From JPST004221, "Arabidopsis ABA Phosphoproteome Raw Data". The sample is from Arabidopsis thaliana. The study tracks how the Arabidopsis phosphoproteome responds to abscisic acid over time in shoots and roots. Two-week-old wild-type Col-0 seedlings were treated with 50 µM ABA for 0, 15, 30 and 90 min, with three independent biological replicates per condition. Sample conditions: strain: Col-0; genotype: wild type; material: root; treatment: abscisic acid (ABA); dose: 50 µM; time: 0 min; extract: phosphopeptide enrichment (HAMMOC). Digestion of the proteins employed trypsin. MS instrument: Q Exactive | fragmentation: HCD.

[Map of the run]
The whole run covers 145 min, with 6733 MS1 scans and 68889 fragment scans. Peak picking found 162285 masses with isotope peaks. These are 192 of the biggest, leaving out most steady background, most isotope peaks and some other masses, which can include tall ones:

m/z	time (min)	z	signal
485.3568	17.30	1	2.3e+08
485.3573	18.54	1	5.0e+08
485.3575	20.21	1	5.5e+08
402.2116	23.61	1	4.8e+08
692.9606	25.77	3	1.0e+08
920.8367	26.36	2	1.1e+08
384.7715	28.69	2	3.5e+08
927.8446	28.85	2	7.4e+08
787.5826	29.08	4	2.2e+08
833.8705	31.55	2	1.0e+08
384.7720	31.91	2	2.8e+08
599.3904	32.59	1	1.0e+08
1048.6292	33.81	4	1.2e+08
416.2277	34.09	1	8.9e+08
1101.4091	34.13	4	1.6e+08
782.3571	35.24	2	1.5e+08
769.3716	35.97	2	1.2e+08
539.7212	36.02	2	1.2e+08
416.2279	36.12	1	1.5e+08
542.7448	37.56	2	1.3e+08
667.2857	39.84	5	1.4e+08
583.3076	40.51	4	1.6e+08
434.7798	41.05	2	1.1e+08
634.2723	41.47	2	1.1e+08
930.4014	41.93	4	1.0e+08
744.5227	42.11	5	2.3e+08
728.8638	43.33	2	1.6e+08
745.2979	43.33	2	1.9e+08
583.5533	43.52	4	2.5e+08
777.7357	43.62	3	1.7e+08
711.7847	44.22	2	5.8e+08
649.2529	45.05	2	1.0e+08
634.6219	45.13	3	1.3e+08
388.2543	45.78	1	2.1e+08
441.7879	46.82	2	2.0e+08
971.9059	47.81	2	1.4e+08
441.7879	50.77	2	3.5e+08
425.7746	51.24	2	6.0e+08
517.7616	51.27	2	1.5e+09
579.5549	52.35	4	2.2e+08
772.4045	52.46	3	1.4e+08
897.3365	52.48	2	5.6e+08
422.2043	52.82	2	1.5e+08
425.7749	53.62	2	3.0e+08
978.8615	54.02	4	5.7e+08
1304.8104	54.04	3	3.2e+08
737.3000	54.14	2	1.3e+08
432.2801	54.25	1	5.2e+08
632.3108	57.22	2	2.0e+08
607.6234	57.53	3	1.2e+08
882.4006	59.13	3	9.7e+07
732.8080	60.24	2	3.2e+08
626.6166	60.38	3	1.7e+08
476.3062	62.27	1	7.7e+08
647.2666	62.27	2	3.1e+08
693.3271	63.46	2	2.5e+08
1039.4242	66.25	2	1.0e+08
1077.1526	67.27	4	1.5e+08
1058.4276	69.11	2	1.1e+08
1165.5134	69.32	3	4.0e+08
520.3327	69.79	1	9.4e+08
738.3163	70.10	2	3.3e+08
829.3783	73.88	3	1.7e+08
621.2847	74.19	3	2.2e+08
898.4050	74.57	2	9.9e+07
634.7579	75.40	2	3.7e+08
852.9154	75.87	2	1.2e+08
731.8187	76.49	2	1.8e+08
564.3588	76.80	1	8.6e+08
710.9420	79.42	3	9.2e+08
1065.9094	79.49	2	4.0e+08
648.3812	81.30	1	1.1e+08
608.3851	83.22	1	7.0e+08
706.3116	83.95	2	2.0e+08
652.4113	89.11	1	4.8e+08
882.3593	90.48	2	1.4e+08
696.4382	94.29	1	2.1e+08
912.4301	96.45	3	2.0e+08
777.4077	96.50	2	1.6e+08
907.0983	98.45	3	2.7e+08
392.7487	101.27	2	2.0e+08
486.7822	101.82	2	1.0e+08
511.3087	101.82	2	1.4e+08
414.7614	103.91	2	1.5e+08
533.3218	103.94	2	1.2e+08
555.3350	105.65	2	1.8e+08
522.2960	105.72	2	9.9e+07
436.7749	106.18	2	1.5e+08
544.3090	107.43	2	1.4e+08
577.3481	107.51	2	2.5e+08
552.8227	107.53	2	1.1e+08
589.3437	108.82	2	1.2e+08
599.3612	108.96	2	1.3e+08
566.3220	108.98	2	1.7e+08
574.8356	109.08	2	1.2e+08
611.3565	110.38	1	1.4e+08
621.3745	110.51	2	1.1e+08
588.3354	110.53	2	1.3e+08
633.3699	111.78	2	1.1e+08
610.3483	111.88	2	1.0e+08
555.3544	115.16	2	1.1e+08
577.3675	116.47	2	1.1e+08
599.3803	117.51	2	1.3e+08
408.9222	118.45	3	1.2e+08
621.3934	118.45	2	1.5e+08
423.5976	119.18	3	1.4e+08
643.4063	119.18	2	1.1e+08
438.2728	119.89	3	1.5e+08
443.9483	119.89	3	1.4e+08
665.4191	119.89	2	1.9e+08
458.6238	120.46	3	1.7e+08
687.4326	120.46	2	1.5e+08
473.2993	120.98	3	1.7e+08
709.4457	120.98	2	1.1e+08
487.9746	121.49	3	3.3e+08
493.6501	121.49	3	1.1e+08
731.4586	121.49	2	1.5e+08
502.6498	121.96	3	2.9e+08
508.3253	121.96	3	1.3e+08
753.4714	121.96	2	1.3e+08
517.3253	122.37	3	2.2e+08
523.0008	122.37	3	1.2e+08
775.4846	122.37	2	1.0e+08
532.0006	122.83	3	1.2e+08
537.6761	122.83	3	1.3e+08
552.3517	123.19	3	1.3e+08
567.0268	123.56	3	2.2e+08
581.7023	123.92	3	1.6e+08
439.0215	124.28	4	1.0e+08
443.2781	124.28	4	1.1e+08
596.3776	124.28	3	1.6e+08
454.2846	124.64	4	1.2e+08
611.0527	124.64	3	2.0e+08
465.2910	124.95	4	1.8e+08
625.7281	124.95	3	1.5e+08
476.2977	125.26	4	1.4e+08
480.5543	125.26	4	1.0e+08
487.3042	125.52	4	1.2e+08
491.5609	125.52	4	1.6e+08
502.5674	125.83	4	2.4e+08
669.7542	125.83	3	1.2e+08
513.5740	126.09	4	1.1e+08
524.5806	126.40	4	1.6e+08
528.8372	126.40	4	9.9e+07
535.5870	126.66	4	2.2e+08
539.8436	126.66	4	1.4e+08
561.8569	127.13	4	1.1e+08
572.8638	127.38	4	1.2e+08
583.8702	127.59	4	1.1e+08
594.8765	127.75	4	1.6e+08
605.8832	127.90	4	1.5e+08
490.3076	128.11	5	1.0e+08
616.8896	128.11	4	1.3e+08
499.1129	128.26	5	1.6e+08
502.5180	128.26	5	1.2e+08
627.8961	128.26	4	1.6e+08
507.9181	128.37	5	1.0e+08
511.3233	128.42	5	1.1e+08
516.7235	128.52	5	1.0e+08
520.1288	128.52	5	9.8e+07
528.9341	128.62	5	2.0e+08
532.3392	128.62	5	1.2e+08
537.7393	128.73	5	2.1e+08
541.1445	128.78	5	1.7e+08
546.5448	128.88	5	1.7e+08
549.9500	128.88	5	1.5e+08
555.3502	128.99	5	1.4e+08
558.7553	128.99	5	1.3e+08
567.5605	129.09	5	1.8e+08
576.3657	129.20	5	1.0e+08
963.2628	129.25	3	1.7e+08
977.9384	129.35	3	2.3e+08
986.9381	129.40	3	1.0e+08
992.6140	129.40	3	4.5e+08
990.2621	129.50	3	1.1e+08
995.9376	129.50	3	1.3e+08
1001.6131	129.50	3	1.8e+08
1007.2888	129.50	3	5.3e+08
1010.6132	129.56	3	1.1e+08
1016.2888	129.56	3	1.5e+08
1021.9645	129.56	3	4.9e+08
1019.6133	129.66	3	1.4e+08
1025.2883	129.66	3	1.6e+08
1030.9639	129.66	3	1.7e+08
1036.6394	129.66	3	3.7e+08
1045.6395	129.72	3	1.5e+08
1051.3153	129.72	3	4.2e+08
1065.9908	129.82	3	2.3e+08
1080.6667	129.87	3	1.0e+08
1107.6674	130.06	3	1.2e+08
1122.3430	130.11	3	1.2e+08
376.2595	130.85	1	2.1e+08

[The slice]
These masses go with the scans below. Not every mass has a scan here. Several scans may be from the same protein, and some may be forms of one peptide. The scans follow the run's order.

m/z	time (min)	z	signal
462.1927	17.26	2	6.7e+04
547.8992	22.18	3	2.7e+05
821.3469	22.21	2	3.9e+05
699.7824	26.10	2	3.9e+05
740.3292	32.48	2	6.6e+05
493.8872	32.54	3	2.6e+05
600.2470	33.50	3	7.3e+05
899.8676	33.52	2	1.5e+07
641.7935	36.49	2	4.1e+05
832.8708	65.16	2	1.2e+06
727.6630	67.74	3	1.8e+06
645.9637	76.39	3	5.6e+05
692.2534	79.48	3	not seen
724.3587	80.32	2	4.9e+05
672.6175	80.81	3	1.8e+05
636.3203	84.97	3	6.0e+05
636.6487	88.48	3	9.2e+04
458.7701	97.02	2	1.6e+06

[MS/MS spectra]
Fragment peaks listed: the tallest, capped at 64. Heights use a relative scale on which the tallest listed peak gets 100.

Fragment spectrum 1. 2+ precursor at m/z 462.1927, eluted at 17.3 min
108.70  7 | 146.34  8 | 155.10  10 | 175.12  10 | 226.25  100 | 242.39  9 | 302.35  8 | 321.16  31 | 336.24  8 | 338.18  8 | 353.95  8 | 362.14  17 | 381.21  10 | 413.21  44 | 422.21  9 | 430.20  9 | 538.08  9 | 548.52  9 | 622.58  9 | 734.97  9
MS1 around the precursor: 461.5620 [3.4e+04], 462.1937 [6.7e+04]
Rank 1: no reliable match

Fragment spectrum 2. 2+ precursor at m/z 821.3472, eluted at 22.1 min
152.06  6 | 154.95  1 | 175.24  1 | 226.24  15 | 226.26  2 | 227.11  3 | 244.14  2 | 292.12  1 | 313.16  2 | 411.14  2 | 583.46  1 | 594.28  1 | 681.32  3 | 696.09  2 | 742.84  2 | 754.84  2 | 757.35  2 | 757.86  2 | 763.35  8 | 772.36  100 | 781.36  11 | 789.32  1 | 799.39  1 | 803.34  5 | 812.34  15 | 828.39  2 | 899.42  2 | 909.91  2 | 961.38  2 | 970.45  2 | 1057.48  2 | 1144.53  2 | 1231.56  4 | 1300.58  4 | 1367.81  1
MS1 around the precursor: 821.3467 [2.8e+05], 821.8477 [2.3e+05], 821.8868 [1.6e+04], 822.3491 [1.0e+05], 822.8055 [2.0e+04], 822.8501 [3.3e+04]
Rank 1: SRS[Phospho]SSSAAFSSSASSR [very likely]
Identified fragments:
594.28  y6
681.32  y7
828.39  y8
899.42  y9
970.45  y10
1057.48  y11
1144.53  y12
1231.56  y13
244.14  b2
411.14  b3
961.38  b9
1300.58  y14-H3PO4
227.11  b2-NH3
313.16  b3-H3PO4
772.36  precursor-H3PO4++
812.34  precursor-H2O++

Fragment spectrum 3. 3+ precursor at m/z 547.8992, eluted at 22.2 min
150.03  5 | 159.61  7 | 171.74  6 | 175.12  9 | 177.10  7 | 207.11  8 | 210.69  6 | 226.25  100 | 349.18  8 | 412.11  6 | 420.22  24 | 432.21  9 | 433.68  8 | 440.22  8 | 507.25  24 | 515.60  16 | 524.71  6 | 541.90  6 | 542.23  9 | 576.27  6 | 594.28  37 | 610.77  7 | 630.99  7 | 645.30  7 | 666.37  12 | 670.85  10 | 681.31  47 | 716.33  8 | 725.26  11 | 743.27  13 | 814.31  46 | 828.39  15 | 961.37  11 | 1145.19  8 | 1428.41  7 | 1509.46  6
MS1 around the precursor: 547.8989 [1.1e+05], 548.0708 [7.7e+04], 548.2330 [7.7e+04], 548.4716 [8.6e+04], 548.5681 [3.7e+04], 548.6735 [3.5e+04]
Rank 1: SRSSS[Phospho]SAAFSSSASSR [long shot]; else SRSS[Phospho]SSAAFSSSASSR [long shot]; else SRS[Phospho]SSSAAFSSSASSR [long shot]; else S[Phospho]RSSSSAAFSSSASSR [long shot]
Positional isomers that this scan does not fully resolve.
Identified fragments (first sequence):
175.12  y1
349.18  y3
420.22  y4
507.25  y5
594.28  y6
681.31  y7
828.39  y8
743.27  b7
814.31  b8
961.37  b9
524.71  b10++
576.27  y6-H2O
645.30  b7-H3PO4
725.26  b7-H2O
716.33  b8-H3PO4
432.21  b9-H3PO4++
541.90  precursor-H2O+++
542.23  precursor-NH3+++

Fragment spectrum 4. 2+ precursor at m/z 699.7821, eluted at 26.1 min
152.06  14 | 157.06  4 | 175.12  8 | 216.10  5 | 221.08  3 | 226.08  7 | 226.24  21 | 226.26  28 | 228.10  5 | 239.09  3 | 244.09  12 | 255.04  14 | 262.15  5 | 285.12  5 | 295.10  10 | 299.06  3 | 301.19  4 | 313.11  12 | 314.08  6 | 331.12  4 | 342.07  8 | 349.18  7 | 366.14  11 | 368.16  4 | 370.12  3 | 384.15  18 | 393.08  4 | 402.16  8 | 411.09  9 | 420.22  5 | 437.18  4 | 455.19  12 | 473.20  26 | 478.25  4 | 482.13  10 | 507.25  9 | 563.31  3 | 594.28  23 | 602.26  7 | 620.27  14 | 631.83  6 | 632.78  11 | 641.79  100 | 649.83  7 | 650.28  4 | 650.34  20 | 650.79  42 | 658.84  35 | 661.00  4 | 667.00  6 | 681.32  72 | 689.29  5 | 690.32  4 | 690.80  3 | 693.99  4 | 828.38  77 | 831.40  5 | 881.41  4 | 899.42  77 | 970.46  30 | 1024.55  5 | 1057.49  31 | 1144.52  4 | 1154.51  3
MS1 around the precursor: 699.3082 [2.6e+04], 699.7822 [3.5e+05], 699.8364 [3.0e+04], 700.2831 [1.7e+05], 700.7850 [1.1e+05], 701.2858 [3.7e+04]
Against scan 2, this peptide measures about 243.13 Da lighter. Recurring here: that scan's y6, y7, y8, y9, y10, y11 and y12.
Rank 1: SS[Phospho]SSAAFSSSASSR [likely]; else S[Phospho]SSSAAFSSSASSR [long shot]
Positional isomers that this scan does not fully resolve.
Identified fragments (first sequence):
175.12  y1
262.15  y2
349.18  y3
420.22  y4
507.25  y5
594.28  y6
681.32  y7
828.38  y8
899.42  y9
970.46  y10
1057.49  y11
1144.52  y12
255.04  b2
342.07  b3
881.41  y9-H2O
157.06  b2-H3PO4
244.09  b3-H3PO4
331.12  b4-H3PO4
411.09  b4-H2O
402.16  b5-H3PO4
482.13  b5-H2O
473.20  b6-H3PO4
620.27  b7-H3PO4
314.08  a3
650.79  precursor-H3PO4++

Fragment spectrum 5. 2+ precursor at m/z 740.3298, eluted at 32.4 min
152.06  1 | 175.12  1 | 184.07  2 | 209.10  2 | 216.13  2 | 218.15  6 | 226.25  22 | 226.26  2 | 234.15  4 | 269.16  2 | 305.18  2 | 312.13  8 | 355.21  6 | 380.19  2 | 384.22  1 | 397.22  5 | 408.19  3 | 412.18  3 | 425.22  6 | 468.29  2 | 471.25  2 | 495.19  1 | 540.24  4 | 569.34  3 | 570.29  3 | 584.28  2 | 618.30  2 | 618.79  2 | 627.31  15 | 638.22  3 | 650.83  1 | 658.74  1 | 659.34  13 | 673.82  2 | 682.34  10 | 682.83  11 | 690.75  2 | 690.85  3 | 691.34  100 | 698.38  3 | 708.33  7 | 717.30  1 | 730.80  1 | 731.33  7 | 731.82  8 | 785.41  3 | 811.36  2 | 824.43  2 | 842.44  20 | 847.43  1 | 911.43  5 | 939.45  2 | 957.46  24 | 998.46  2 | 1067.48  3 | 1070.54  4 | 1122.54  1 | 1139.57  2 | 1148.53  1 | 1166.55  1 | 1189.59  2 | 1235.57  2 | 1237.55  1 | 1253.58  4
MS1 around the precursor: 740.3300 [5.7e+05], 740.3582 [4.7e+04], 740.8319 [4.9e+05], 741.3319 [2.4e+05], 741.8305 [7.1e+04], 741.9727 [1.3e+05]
Rank 1: GANS[Phospho]LDGSETLHAK [near certain]
Identified fragments:
218.15  y2
355.21  y3
468.29  y4
569.34  y5
698.38  y6
785.41  y7
842.44  y8
957.46  y9
1070.54  y10
1237.55  y11
638.22  b6
824.43  y8-H2O
939.45  y9-H2O
1139.57  y11-H3PO4
570.29  y11-H3PO4++
627.31  y12-H3PO4++
312.13  b4-H3PO4
425.22  b5-H3PO4
540.24  b6-H3PO4
1235.57  b13-H3PO4
691.34  precursor-H3PO4++
731.33  precursor-H2O++
731.82  precursor-NH3++
209.10  internal HA

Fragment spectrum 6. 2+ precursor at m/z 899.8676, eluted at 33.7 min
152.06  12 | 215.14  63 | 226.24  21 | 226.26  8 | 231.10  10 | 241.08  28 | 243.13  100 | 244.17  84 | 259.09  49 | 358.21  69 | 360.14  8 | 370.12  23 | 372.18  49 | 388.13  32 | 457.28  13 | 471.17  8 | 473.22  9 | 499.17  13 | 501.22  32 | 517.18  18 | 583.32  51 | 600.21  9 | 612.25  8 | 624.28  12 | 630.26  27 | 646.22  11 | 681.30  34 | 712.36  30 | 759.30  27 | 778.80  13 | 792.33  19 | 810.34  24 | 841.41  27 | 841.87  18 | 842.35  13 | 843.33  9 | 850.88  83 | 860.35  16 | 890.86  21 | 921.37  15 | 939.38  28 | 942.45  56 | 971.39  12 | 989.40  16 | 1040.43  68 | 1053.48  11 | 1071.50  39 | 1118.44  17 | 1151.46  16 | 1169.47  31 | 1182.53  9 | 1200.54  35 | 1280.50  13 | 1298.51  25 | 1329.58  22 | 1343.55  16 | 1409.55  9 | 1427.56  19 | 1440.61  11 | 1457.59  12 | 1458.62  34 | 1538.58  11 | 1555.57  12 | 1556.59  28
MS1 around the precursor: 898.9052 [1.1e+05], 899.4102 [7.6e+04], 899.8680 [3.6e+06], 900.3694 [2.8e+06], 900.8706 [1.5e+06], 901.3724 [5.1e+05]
Rank 1: IEEEEETEEGS[Phospho]VNPK [near certain]
Identified fragments:
244.17  y2
358.21  y3
457.28  y4
624.28  y5
681.30  y6
810.34  y7
939.38  y8
1040.43  y9
1169.47  y10
1298.51  y11
1427.56  y12
1556.59  y13
778.80  y13++
843.33  y14++
243.13  b2
372.18  b3
501.22  b4
630.26  b5
759.30  b6
860.35  b7
989.40  b8
1118.44  b9
1555.57  b13
583.32  y6-H3PO4
712.36  y7-H3PO4
792.33  y7-H2O
841.41  y8-H3PO4
921.37  y8-H2O
942.45  y9-H3PO4
1071.50  y10-H3PO4
1151.46  y10-H2O
1200.54  y11-H3PO4
1280.50  y11-H2O
1329.58  y12-H3PO4
1409.55  y12-H2O
1458.62  y13-H3PO4
1538.58  y13-H2O
612.25  b5-H2O
971.39  b8-H2O
1343.55  b12-H3PO4
1457.59  b13-H3PO4
215.14  a2
473.22  a4
850.88  precursor-H3PO4++
890.86  precursor-H2O++
231.10  internal ET
241.08  internal EE-H2O
259.09  internal EE
360.14  internal EET
370.12  internal EEE-H2O
388.13  internal EEE
517.18  internal EEEE

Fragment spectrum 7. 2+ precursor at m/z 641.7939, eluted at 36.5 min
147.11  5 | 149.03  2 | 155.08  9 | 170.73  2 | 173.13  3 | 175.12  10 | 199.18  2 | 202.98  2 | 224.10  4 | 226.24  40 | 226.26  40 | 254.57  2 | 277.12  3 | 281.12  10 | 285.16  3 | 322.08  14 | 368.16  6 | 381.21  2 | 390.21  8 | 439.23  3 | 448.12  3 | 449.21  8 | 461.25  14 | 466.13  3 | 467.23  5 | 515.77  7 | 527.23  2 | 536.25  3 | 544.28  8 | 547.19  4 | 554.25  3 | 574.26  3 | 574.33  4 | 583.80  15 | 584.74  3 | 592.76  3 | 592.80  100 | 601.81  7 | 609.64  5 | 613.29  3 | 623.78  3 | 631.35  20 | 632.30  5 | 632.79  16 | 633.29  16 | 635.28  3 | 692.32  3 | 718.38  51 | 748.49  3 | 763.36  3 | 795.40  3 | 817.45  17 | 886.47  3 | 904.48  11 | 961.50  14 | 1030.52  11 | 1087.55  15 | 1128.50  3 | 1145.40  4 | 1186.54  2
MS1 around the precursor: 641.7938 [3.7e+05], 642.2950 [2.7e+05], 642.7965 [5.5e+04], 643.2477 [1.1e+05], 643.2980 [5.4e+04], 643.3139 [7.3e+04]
Rank 1: PGS[Phospho]GSVSGLASQR [near certain]
Identified fragments:
175.12  y1
390.21  y3
461.25  y4
574.33  y5
631.35  y6
718.38  y7
817.45  y8
904.48  y9
961.50  y10
1128.50  y11
155.08  b2
322.08  b3
466.13  b5
886.47  y9-H2O
1030.52  y11-H3PO4
515.77  y11-H3PO4++
1087.55  y12-H3PO4
544.28  y12-H3PO4++
584.74  y12-NH3++
224.10  b3-H3PO4
281.12  b4-H3PO4
368.16  b5-H3PO4
448.12  b5-H2O
467.23  b6-H3PO4
547.19  b6-H2O
554.25  b7-H3PO4
795.40  b10-H3PO4
592.80  precursor-H3PO4++
632.79  precursor-H2O++
633.29  precursor-NH3++

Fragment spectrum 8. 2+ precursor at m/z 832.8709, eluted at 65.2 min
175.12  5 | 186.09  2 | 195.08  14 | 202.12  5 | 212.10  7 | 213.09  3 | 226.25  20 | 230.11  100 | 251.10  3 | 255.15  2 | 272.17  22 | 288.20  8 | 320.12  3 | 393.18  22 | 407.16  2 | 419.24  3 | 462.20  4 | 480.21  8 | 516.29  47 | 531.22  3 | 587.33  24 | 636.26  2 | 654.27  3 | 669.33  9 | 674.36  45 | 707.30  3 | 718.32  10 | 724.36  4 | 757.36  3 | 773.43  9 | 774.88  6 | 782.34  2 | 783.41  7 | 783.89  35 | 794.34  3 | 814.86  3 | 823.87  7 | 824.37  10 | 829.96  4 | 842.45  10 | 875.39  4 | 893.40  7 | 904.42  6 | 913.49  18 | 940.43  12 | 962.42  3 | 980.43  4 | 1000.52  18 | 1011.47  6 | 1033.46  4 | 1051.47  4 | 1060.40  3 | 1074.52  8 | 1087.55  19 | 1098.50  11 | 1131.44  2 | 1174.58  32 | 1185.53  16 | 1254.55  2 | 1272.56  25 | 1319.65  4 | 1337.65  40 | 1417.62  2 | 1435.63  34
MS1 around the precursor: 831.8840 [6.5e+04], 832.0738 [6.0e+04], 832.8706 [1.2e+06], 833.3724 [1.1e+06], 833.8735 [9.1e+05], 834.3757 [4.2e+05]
Rank 1: TQYSSSAS[Phospho]VSAPFPR [near certain]
Identified fragments:
175.12  y1
272.17  y2
419.24  y3
516.29  y4
587.33  y5
674.36  y6
773.43  y7
940.43  y8
1011.47  y9
1098.50  y10
1185.53  y11
1272.56  y12
1435.63  y13
718.32  y13++
782.34  y14++
230.11  b2
393.18  b3
480.21  b4
654.27  b6
255.15  y2-NH3
842.45  y8-H3PO4
913.49  y9-H3PO4
1000.52  y10-H3PO4
1087.55  y11-H3PO4
1174.58  y12-H3PO4
1254.55  y12-H2O
1337.65  y13-H3PO4
1417.62  y13-H2O
669.33  y13-H3PO4++
212.10  b2-H2O
213.09  b2-NH3
462.20  b4-H2O
636.26  b6-H2O
707.30  b7-H2O
794.34  b8-H3PO4
893.40  b9-H3PO4
980.43  b10-H3PO4
1060.40  b10-H2O
1051.47  b11-H3PO4
1131.44  b11-H2O
202.12  a2
783.89  precursor-H3PO4++
823.87  precursor-H2O++
251.10  internal YS
824.37  precursor-H2O++ isotope

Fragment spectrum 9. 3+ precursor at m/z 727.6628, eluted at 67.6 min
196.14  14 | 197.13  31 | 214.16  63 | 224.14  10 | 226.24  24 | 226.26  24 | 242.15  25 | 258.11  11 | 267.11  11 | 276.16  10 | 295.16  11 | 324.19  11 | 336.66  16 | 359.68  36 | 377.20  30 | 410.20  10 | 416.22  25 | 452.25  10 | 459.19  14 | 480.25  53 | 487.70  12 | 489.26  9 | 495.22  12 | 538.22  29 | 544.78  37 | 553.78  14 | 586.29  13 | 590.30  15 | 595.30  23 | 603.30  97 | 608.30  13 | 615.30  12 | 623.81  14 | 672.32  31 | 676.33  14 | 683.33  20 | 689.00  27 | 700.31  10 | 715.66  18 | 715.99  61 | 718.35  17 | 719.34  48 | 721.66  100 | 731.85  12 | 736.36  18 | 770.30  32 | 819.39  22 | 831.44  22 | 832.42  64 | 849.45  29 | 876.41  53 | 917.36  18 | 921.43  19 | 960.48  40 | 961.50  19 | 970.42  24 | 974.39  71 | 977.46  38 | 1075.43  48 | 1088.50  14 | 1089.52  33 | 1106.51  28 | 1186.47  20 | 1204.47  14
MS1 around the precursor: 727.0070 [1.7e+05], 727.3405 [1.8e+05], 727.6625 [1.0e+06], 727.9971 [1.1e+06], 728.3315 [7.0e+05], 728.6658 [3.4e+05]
Rank 1: QIVEHELQETGFS[Phospho]PETEK [near certain]
Identified fragments:
276.16  y2
377.20  y3
603.30  y5
770.30  y6
917.36  y7
459.19  y7++
974.39  y8
487.70  y8++
1075.43  y9
538.22  y9++
1204.47  y10
970.42  y16++
242.15  b2
736.36  b6
849.45  b7
553.78  b9++
672.32  y6-H3PO4
336.66  y6-H3PO4++
819.39  y7-H3PO4
410.20  y7-H3PO4++
876.41  y8-H3PO4
977.46  y9-H3PO4
1106.51  y10-H3PO4
1186.47  y10-H2O
921.43  y16-H3PO4++
224.14  b2-H2O
324.19  b3-NH3
452.25  b4-H2O
590.30  b5-NH3
295.16  b5-H2O++
718.35  b6-H2O
719.34  b6-NH3
359.68  b6-H2O++
831.44  b7-H2O
832.42  b7-NH3
416.22  b7-H2O++
960.48  b8-NH3
480.25  b8-H2O++
1089.52  b9-NH3
544.78  b9-H2O++
595.30  b10-H2O++
623.81  b11-H2O++
214.16  a2
721.66  precursor-H2O+++
258.11  internal QE
267.11  internal EH
495.22  internal VEHE

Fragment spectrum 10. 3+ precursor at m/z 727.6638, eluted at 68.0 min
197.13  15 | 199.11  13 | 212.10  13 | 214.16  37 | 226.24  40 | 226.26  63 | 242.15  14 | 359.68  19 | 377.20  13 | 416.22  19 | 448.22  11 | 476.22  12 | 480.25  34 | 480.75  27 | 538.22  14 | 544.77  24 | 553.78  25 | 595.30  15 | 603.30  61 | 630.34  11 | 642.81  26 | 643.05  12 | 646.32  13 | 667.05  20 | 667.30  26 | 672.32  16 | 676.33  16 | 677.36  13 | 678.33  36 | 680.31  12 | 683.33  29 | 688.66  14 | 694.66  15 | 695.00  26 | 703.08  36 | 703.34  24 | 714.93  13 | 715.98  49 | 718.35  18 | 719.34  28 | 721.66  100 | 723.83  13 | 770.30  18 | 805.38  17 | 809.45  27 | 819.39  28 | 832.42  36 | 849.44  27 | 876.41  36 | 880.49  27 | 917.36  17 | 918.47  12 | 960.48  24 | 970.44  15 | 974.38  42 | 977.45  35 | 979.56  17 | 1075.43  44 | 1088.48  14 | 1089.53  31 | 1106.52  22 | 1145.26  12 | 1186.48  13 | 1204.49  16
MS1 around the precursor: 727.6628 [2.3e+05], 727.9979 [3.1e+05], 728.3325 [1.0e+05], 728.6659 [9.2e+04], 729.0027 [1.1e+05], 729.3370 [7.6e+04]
The same precursor as scan 9 and at about the same time. Shared peaks include that scan's b9++, y3, y5, y6, y7, y8, y9 and y9++.
Rank 1: QIVEHELQETGFS[Phospho]PETEK [near certain]
Identified fragments:
377.20  y3
603.30  y5
770.30  y6
917.36  y7
974.38  y8
1075.43  y9
538.22  y9++
242.15  b2
849.44  b7
553.78  b9++
672.32  y6-H3PO4
819.39  y7-H3PO4
876.41  y8-H3PO4
977.45  y9-H3PO4
718.35  b6-H2O
719.34  b6-NH3
359.68  b6-H2O++
832.42  b7-NH3
416.22  b7-H2O++
960.48  b8-NH3
480.25  b8-H2O++
480.75  b8-NH3++
1089.53  b9-NH3
544.77  b9-H2O++
595.30  b10-H2O++
214.16  a2
695.00  precursor-H3PO4+++
721.66  precursor-H2O+++

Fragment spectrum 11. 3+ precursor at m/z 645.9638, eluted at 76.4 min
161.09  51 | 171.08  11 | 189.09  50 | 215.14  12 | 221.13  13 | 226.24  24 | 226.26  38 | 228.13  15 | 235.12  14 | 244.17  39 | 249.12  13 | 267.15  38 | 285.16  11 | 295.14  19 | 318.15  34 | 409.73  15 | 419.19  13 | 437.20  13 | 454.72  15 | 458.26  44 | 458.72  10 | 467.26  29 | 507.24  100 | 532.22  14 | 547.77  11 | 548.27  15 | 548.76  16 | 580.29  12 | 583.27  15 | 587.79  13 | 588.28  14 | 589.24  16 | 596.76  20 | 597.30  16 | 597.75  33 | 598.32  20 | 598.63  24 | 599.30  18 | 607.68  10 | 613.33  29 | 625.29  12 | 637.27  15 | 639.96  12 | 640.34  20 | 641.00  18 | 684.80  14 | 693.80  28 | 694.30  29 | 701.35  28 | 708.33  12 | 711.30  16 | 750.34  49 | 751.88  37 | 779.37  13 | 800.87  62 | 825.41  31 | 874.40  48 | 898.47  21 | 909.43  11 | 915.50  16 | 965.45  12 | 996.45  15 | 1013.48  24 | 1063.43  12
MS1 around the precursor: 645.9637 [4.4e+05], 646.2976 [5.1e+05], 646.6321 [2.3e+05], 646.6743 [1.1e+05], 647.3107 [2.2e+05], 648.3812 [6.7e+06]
Rank 1: TSFTLEEDPHASPLS[Phospho]PK [likely]; else TSFTLEEDPHAS[Phospho]PLSPK [long shot]
Positional isomers that this scan does not fully resolve.
Identified fragments (first sequence):
244.17  y2
708.33  y6
779.37  y7
458.72  y8++
1013.48  y9
507.24  y9++
693.80  y12++
750.34  y13++
800.87  y14++
874.40  y15++
583.27  y15+++
189.09  b2
437.20  b4
409.73  y8-H3PO4++
915.50  y9-H3PO4
458.26  y9-H3PO4++
580.29  y11-H3PO4++
684.80  y12-H2O++
701.35  y13-H3PO4++
751.88  y14-H3PO4++
825.41  y15-H3PO4++
171.08  b2-H2O
318.15  b3-H2O
419.19  b4-H2O
161.09  a2
639.96  precursor-H2O+++
215.14  internal TL
221.13  internal FT-CO
235.12  internal PH
249.12  internal FT
694.30  y12++ isotope

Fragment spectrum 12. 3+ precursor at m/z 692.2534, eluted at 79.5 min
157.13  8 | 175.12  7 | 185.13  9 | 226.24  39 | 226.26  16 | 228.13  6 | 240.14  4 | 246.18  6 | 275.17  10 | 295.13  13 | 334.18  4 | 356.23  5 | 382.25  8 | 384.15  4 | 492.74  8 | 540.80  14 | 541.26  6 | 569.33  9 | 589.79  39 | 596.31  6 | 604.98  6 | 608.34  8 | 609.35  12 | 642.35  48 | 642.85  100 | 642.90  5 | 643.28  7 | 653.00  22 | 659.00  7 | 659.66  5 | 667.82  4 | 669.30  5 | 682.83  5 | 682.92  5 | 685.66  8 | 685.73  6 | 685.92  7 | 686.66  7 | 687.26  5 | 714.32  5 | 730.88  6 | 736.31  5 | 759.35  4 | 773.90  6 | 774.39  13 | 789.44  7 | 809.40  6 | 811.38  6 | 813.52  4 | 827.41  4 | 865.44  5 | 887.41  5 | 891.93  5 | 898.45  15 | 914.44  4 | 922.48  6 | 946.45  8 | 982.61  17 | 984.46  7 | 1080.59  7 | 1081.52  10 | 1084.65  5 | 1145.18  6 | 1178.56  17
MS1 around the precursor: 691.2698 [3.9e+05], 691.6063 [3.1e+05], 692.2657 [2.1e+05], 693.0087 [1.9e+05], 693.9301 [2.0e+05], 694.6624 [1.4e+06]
Rank 1: unknown

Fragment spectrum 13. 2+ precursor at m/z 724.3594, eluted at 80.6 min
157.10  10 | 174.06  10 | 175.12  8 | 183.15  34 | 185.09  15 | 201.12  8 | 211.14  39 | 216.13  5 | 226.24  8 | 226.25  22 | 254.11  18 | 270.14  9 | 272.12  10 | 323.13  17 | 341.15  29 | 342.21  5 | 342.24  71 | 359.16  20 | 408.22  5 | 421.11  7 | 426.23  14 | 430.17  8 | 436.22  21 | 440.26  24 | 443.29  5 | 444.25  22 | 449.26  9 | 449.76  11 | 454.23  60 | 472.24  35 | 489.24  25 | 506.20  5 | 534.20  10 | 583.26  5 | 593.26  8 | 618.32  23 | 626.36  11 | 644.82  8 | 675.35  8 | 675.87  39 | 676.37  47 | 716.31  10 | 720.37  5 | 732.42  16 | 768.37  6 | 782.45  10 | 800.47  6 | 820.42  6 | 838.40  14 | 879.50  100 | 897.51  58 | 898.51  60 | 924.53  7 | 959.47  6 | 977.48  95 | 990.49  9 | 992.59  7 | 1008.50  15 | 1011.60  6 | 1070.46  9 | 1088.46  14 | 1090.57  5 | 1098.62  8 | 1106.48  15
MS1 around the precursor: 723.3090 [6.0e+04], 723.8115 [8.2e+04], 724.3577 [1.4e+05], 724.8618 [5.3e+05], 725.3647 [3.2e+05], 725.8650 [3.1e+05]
Rank 1: SKS[Phospho]YAVTTSTPIL [likely]; else S[Phospho]KSYAVTTSTPIL [long shot]
Positional isomers that this scan does not fully resolve.
Identified fragments (first sequence):
342.24  y3
443.29  y4
732.42  y7
216.13  b2
716.31  b6
1106.48  b10
618.32  b6-H3PO4
820.42  b8-H3PO4
454.23  b9-H3PO4++
1008.50  b10-H3PO4
1088.46  b10-H2O
593.26  b11-H2O++

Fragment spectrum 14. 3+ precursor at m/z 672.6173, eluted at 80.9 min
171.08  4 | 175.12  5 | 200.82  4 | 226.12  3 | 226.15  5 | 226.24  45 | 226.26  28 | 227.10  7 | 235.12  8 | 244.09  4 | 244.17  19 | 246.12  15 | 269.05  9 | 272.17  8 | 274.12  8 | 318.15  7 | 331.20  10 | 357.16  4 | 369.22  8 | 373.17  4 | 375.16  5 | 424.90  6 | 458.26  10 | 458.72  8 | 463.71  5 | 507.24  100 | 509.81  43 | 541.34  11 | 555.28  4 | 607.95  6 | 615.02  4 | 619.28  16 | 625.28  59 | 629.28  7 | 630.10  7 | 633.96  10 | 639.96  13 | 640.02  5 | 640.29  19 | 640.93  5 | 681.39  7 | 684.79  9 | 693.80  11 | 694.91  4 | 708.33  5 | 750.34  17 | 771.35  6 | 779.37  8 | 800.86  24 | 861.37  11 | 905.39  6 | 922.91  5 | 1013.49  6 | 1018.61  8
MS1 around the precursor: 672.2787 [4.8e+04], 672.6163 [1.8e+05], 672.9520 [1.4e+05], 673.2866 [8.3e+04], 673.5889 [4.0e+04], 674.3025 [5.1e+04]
Rank 1: TS[Phospho]FTLEEDPHAS[Phospho]PLSPK [toss-up]; else T[Phospho]SFTLEEDPHAS[Phospho]PLSPK [toss-up]
Positional isomers that this scan does not fully resolve.
Identified fragments (first sequence):
244.17  y2
331.20  y3
541.34  y5
708.33  y6
779.37  y7
458.72  y8++
1013.49  y9
507.24  y9++
629.28  y11++
693.80  y12++
750.34  y13++
800.86  y14++
269.05  b2
226.15  y2-H2O
681.39  y7-H3PO4
458.26  y9-H3PO4++
684.79  y12-H2O++
171.08  b2-H3PO4
318.15  b3-H3PO4
905.39  b8-H3PO4
639.96  precursor-H3PO4+++
235.12  internal PH
640.29  precursor-H3PO4+++ isotope

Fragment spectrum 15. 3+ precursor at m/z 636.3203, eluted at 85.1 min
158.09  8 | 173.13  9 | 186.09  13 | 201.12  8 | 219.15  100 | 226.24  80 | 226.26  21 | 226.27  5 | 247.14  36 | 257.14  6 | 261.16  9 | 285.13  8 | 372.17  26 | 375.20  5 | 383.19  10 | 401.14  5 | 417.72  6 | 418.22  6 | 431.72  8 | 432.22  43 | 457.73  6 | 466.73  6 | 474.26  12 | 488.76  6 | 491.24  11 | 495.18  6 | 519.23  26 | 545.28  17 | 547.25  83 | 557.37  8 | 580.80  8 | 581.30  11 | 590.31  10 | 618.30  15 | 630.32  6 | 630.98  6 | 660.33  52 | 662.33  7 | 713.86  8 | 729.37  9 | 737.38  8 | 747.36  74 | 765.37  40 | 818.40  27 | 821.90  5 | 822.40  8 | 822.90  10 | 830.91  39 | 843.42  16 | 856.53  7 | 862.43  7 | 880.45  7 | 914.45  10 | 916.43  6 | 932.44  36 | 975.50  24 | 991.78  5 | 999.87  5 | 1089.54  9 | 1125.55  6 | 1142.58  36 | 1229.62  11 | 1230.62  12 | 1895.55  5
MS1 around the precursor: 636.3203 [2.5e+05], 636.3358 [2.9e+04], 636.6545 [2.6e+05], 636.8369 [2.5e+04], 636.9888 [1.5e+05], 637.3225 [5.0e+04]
Rank 1: FVYAHFPINASIDGNNK [near certain]
Identified fragments:
261.16  y2
375.20  y3
432.22  y4
547.25  y5
660.33  y6
747.36  y7
818.40  y8
932.44  y9
466.73  y9++
1142.58  y11
713.86  y13++
830.91  y15++
880.45  y16++
247.14  b2
618.30  b5
765.37  b6
383.19  b6++
862.43  b7
431.72  b7++
975.50  b8
1089.54  b9
545.28  b9++
580.80  b10++
457.73  y9-H2O++
1125.55  y11-NH3
821.90  y15-H2O++
822.40  y15-NH3++
1229.62  b11-H2O
729.37  b13-H2O++
219.15  a2
590.31  a5
737.38  a6
630.32  precursor-H2O+++
158.09  internal NA-CO
173.13  internal SI-CO
186.09  internal NA
201.12  internal SI
257.14  internal HF-CO
285.13  internal HF
372.17  internal YAH
401.14  internal DGNN
519.23  internal YAHF
581.30  b10++ isotope
822.90  y15-NH3++ isotope
1230.62  b11-H2O isotope

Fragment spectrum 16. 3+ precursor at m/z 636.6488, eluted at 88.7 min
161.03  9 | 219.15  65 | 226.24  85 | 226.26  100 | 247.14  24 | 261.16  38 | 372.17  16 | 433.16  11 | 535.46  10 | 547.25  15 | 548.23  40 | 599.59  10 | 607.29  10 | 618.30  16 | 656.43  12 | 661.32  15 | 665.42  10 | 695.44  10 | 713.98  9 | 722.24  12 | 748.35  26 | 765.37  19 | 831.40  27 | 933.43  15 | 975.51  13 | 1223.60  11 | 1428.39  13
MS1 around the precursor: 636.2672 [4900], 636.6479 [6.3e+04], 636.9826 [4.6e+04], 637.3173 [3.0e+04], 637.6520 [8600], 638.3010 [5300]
Compared with scan 15, this peptide measures about 0.99 Da heavier. Shared peaks include that scan's b2, b5, b6, b8 and y2. Shifted by that mass, divided by the ion's charge: that scan's y5 to 548.23, y6 to 661.32, y7 to 748.35, y9 to 933.43, y15++ to 831.40.
Rank 1: FVYAHFPINASIDGN[Deamidated]NK [very likely]
Identified fragments:
261.16  y2
548.23  y5
661.32  y6
748.35  y7
933.43  y9
831.40  y15++
247.14  b2
618.30  b5
765.37  b6
975.51  b8
219.15  a2
372.17  internal YAH

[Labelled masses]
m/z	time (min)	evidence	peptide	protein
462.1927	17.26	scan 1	unknown	-
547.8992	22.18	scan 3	SRSSS[Phospho]SAAFSSSASSR (site uncertain)	hypothetical protein (A0A178WBF3)
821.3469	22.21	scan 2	SRS[Phospho]SSSAAFSSSASSR	hypothetical protein (A0A178WBF3)
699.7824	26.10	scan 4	SS[Phospho]SSAAFSSSASSR (site uncertain)	hypothetical protein (A0A178WBF3)
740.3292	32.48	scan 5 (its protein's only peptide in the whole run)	GANS[Phospho]LDGSETLHAK	ATE1 (rests on one peptide)
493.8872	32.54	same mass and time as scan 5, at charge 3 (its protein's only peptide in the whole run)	GANS[Phospho]LDGSETLHAK	ATE1 (rests on one peptide)
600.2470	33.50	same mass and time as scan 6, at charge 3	IEEEEETEEGS[Phospho]VNPK	hypothetical protein (A0A178WBF3)
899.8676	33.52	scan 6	IEEEEETEEGS[Phospho]VNPK	hypothetical protein (A0A178WBF3)
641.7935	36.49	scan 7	PGS[Phospho]GSVSGLASQR	PSD2
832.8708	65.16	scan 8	TQYSSSAS[Phospho]VSAPFPR	hypothetical protein (A0A178WBF3)
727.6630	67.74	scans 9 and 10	QIVEHELQETGFS[Phospho]PETEK	YSL5
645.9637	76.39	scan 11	TSFTLEEDPHASPLS[Phospho]PK (site uncertain)	YSL5
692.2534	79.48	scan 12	unknown	-
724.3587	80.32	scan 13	SKS[Phospho]YAVTTSTPIL (site uncertain)	hypothetical protein (A0A178WBF3)
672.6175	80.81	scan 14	TS[Phospho]FTLEEDPHAS[Phospho]PLSPK (site uncertain)	YSL5
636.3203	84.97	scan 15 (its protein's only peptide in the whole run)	FVYAHFPINASIDGNNK	RPL9D (rests on one peptide)
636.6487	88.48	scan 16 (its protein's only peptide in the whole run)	FVYAHFPINASIDGN[Deamidated]NK	RPL9D (rests on one peptide)
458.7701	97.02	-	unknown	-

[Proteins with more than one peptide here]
- Scans 2, 3, 4, 6, 8 and 13: 5 peptides of hypothetical protein (At1g10140, A0A178WBF3). These scans cover residues 37-67, 126-140 and 155-167 of its 167 residues.
- Scans 9, 10, 11 and 14: 2 peptides of Probable metal-nicotianamine transporter YSL5 (YSL5, Q9LUN2). These scans cover residues 13-30 and 380-396 of its 714 residues.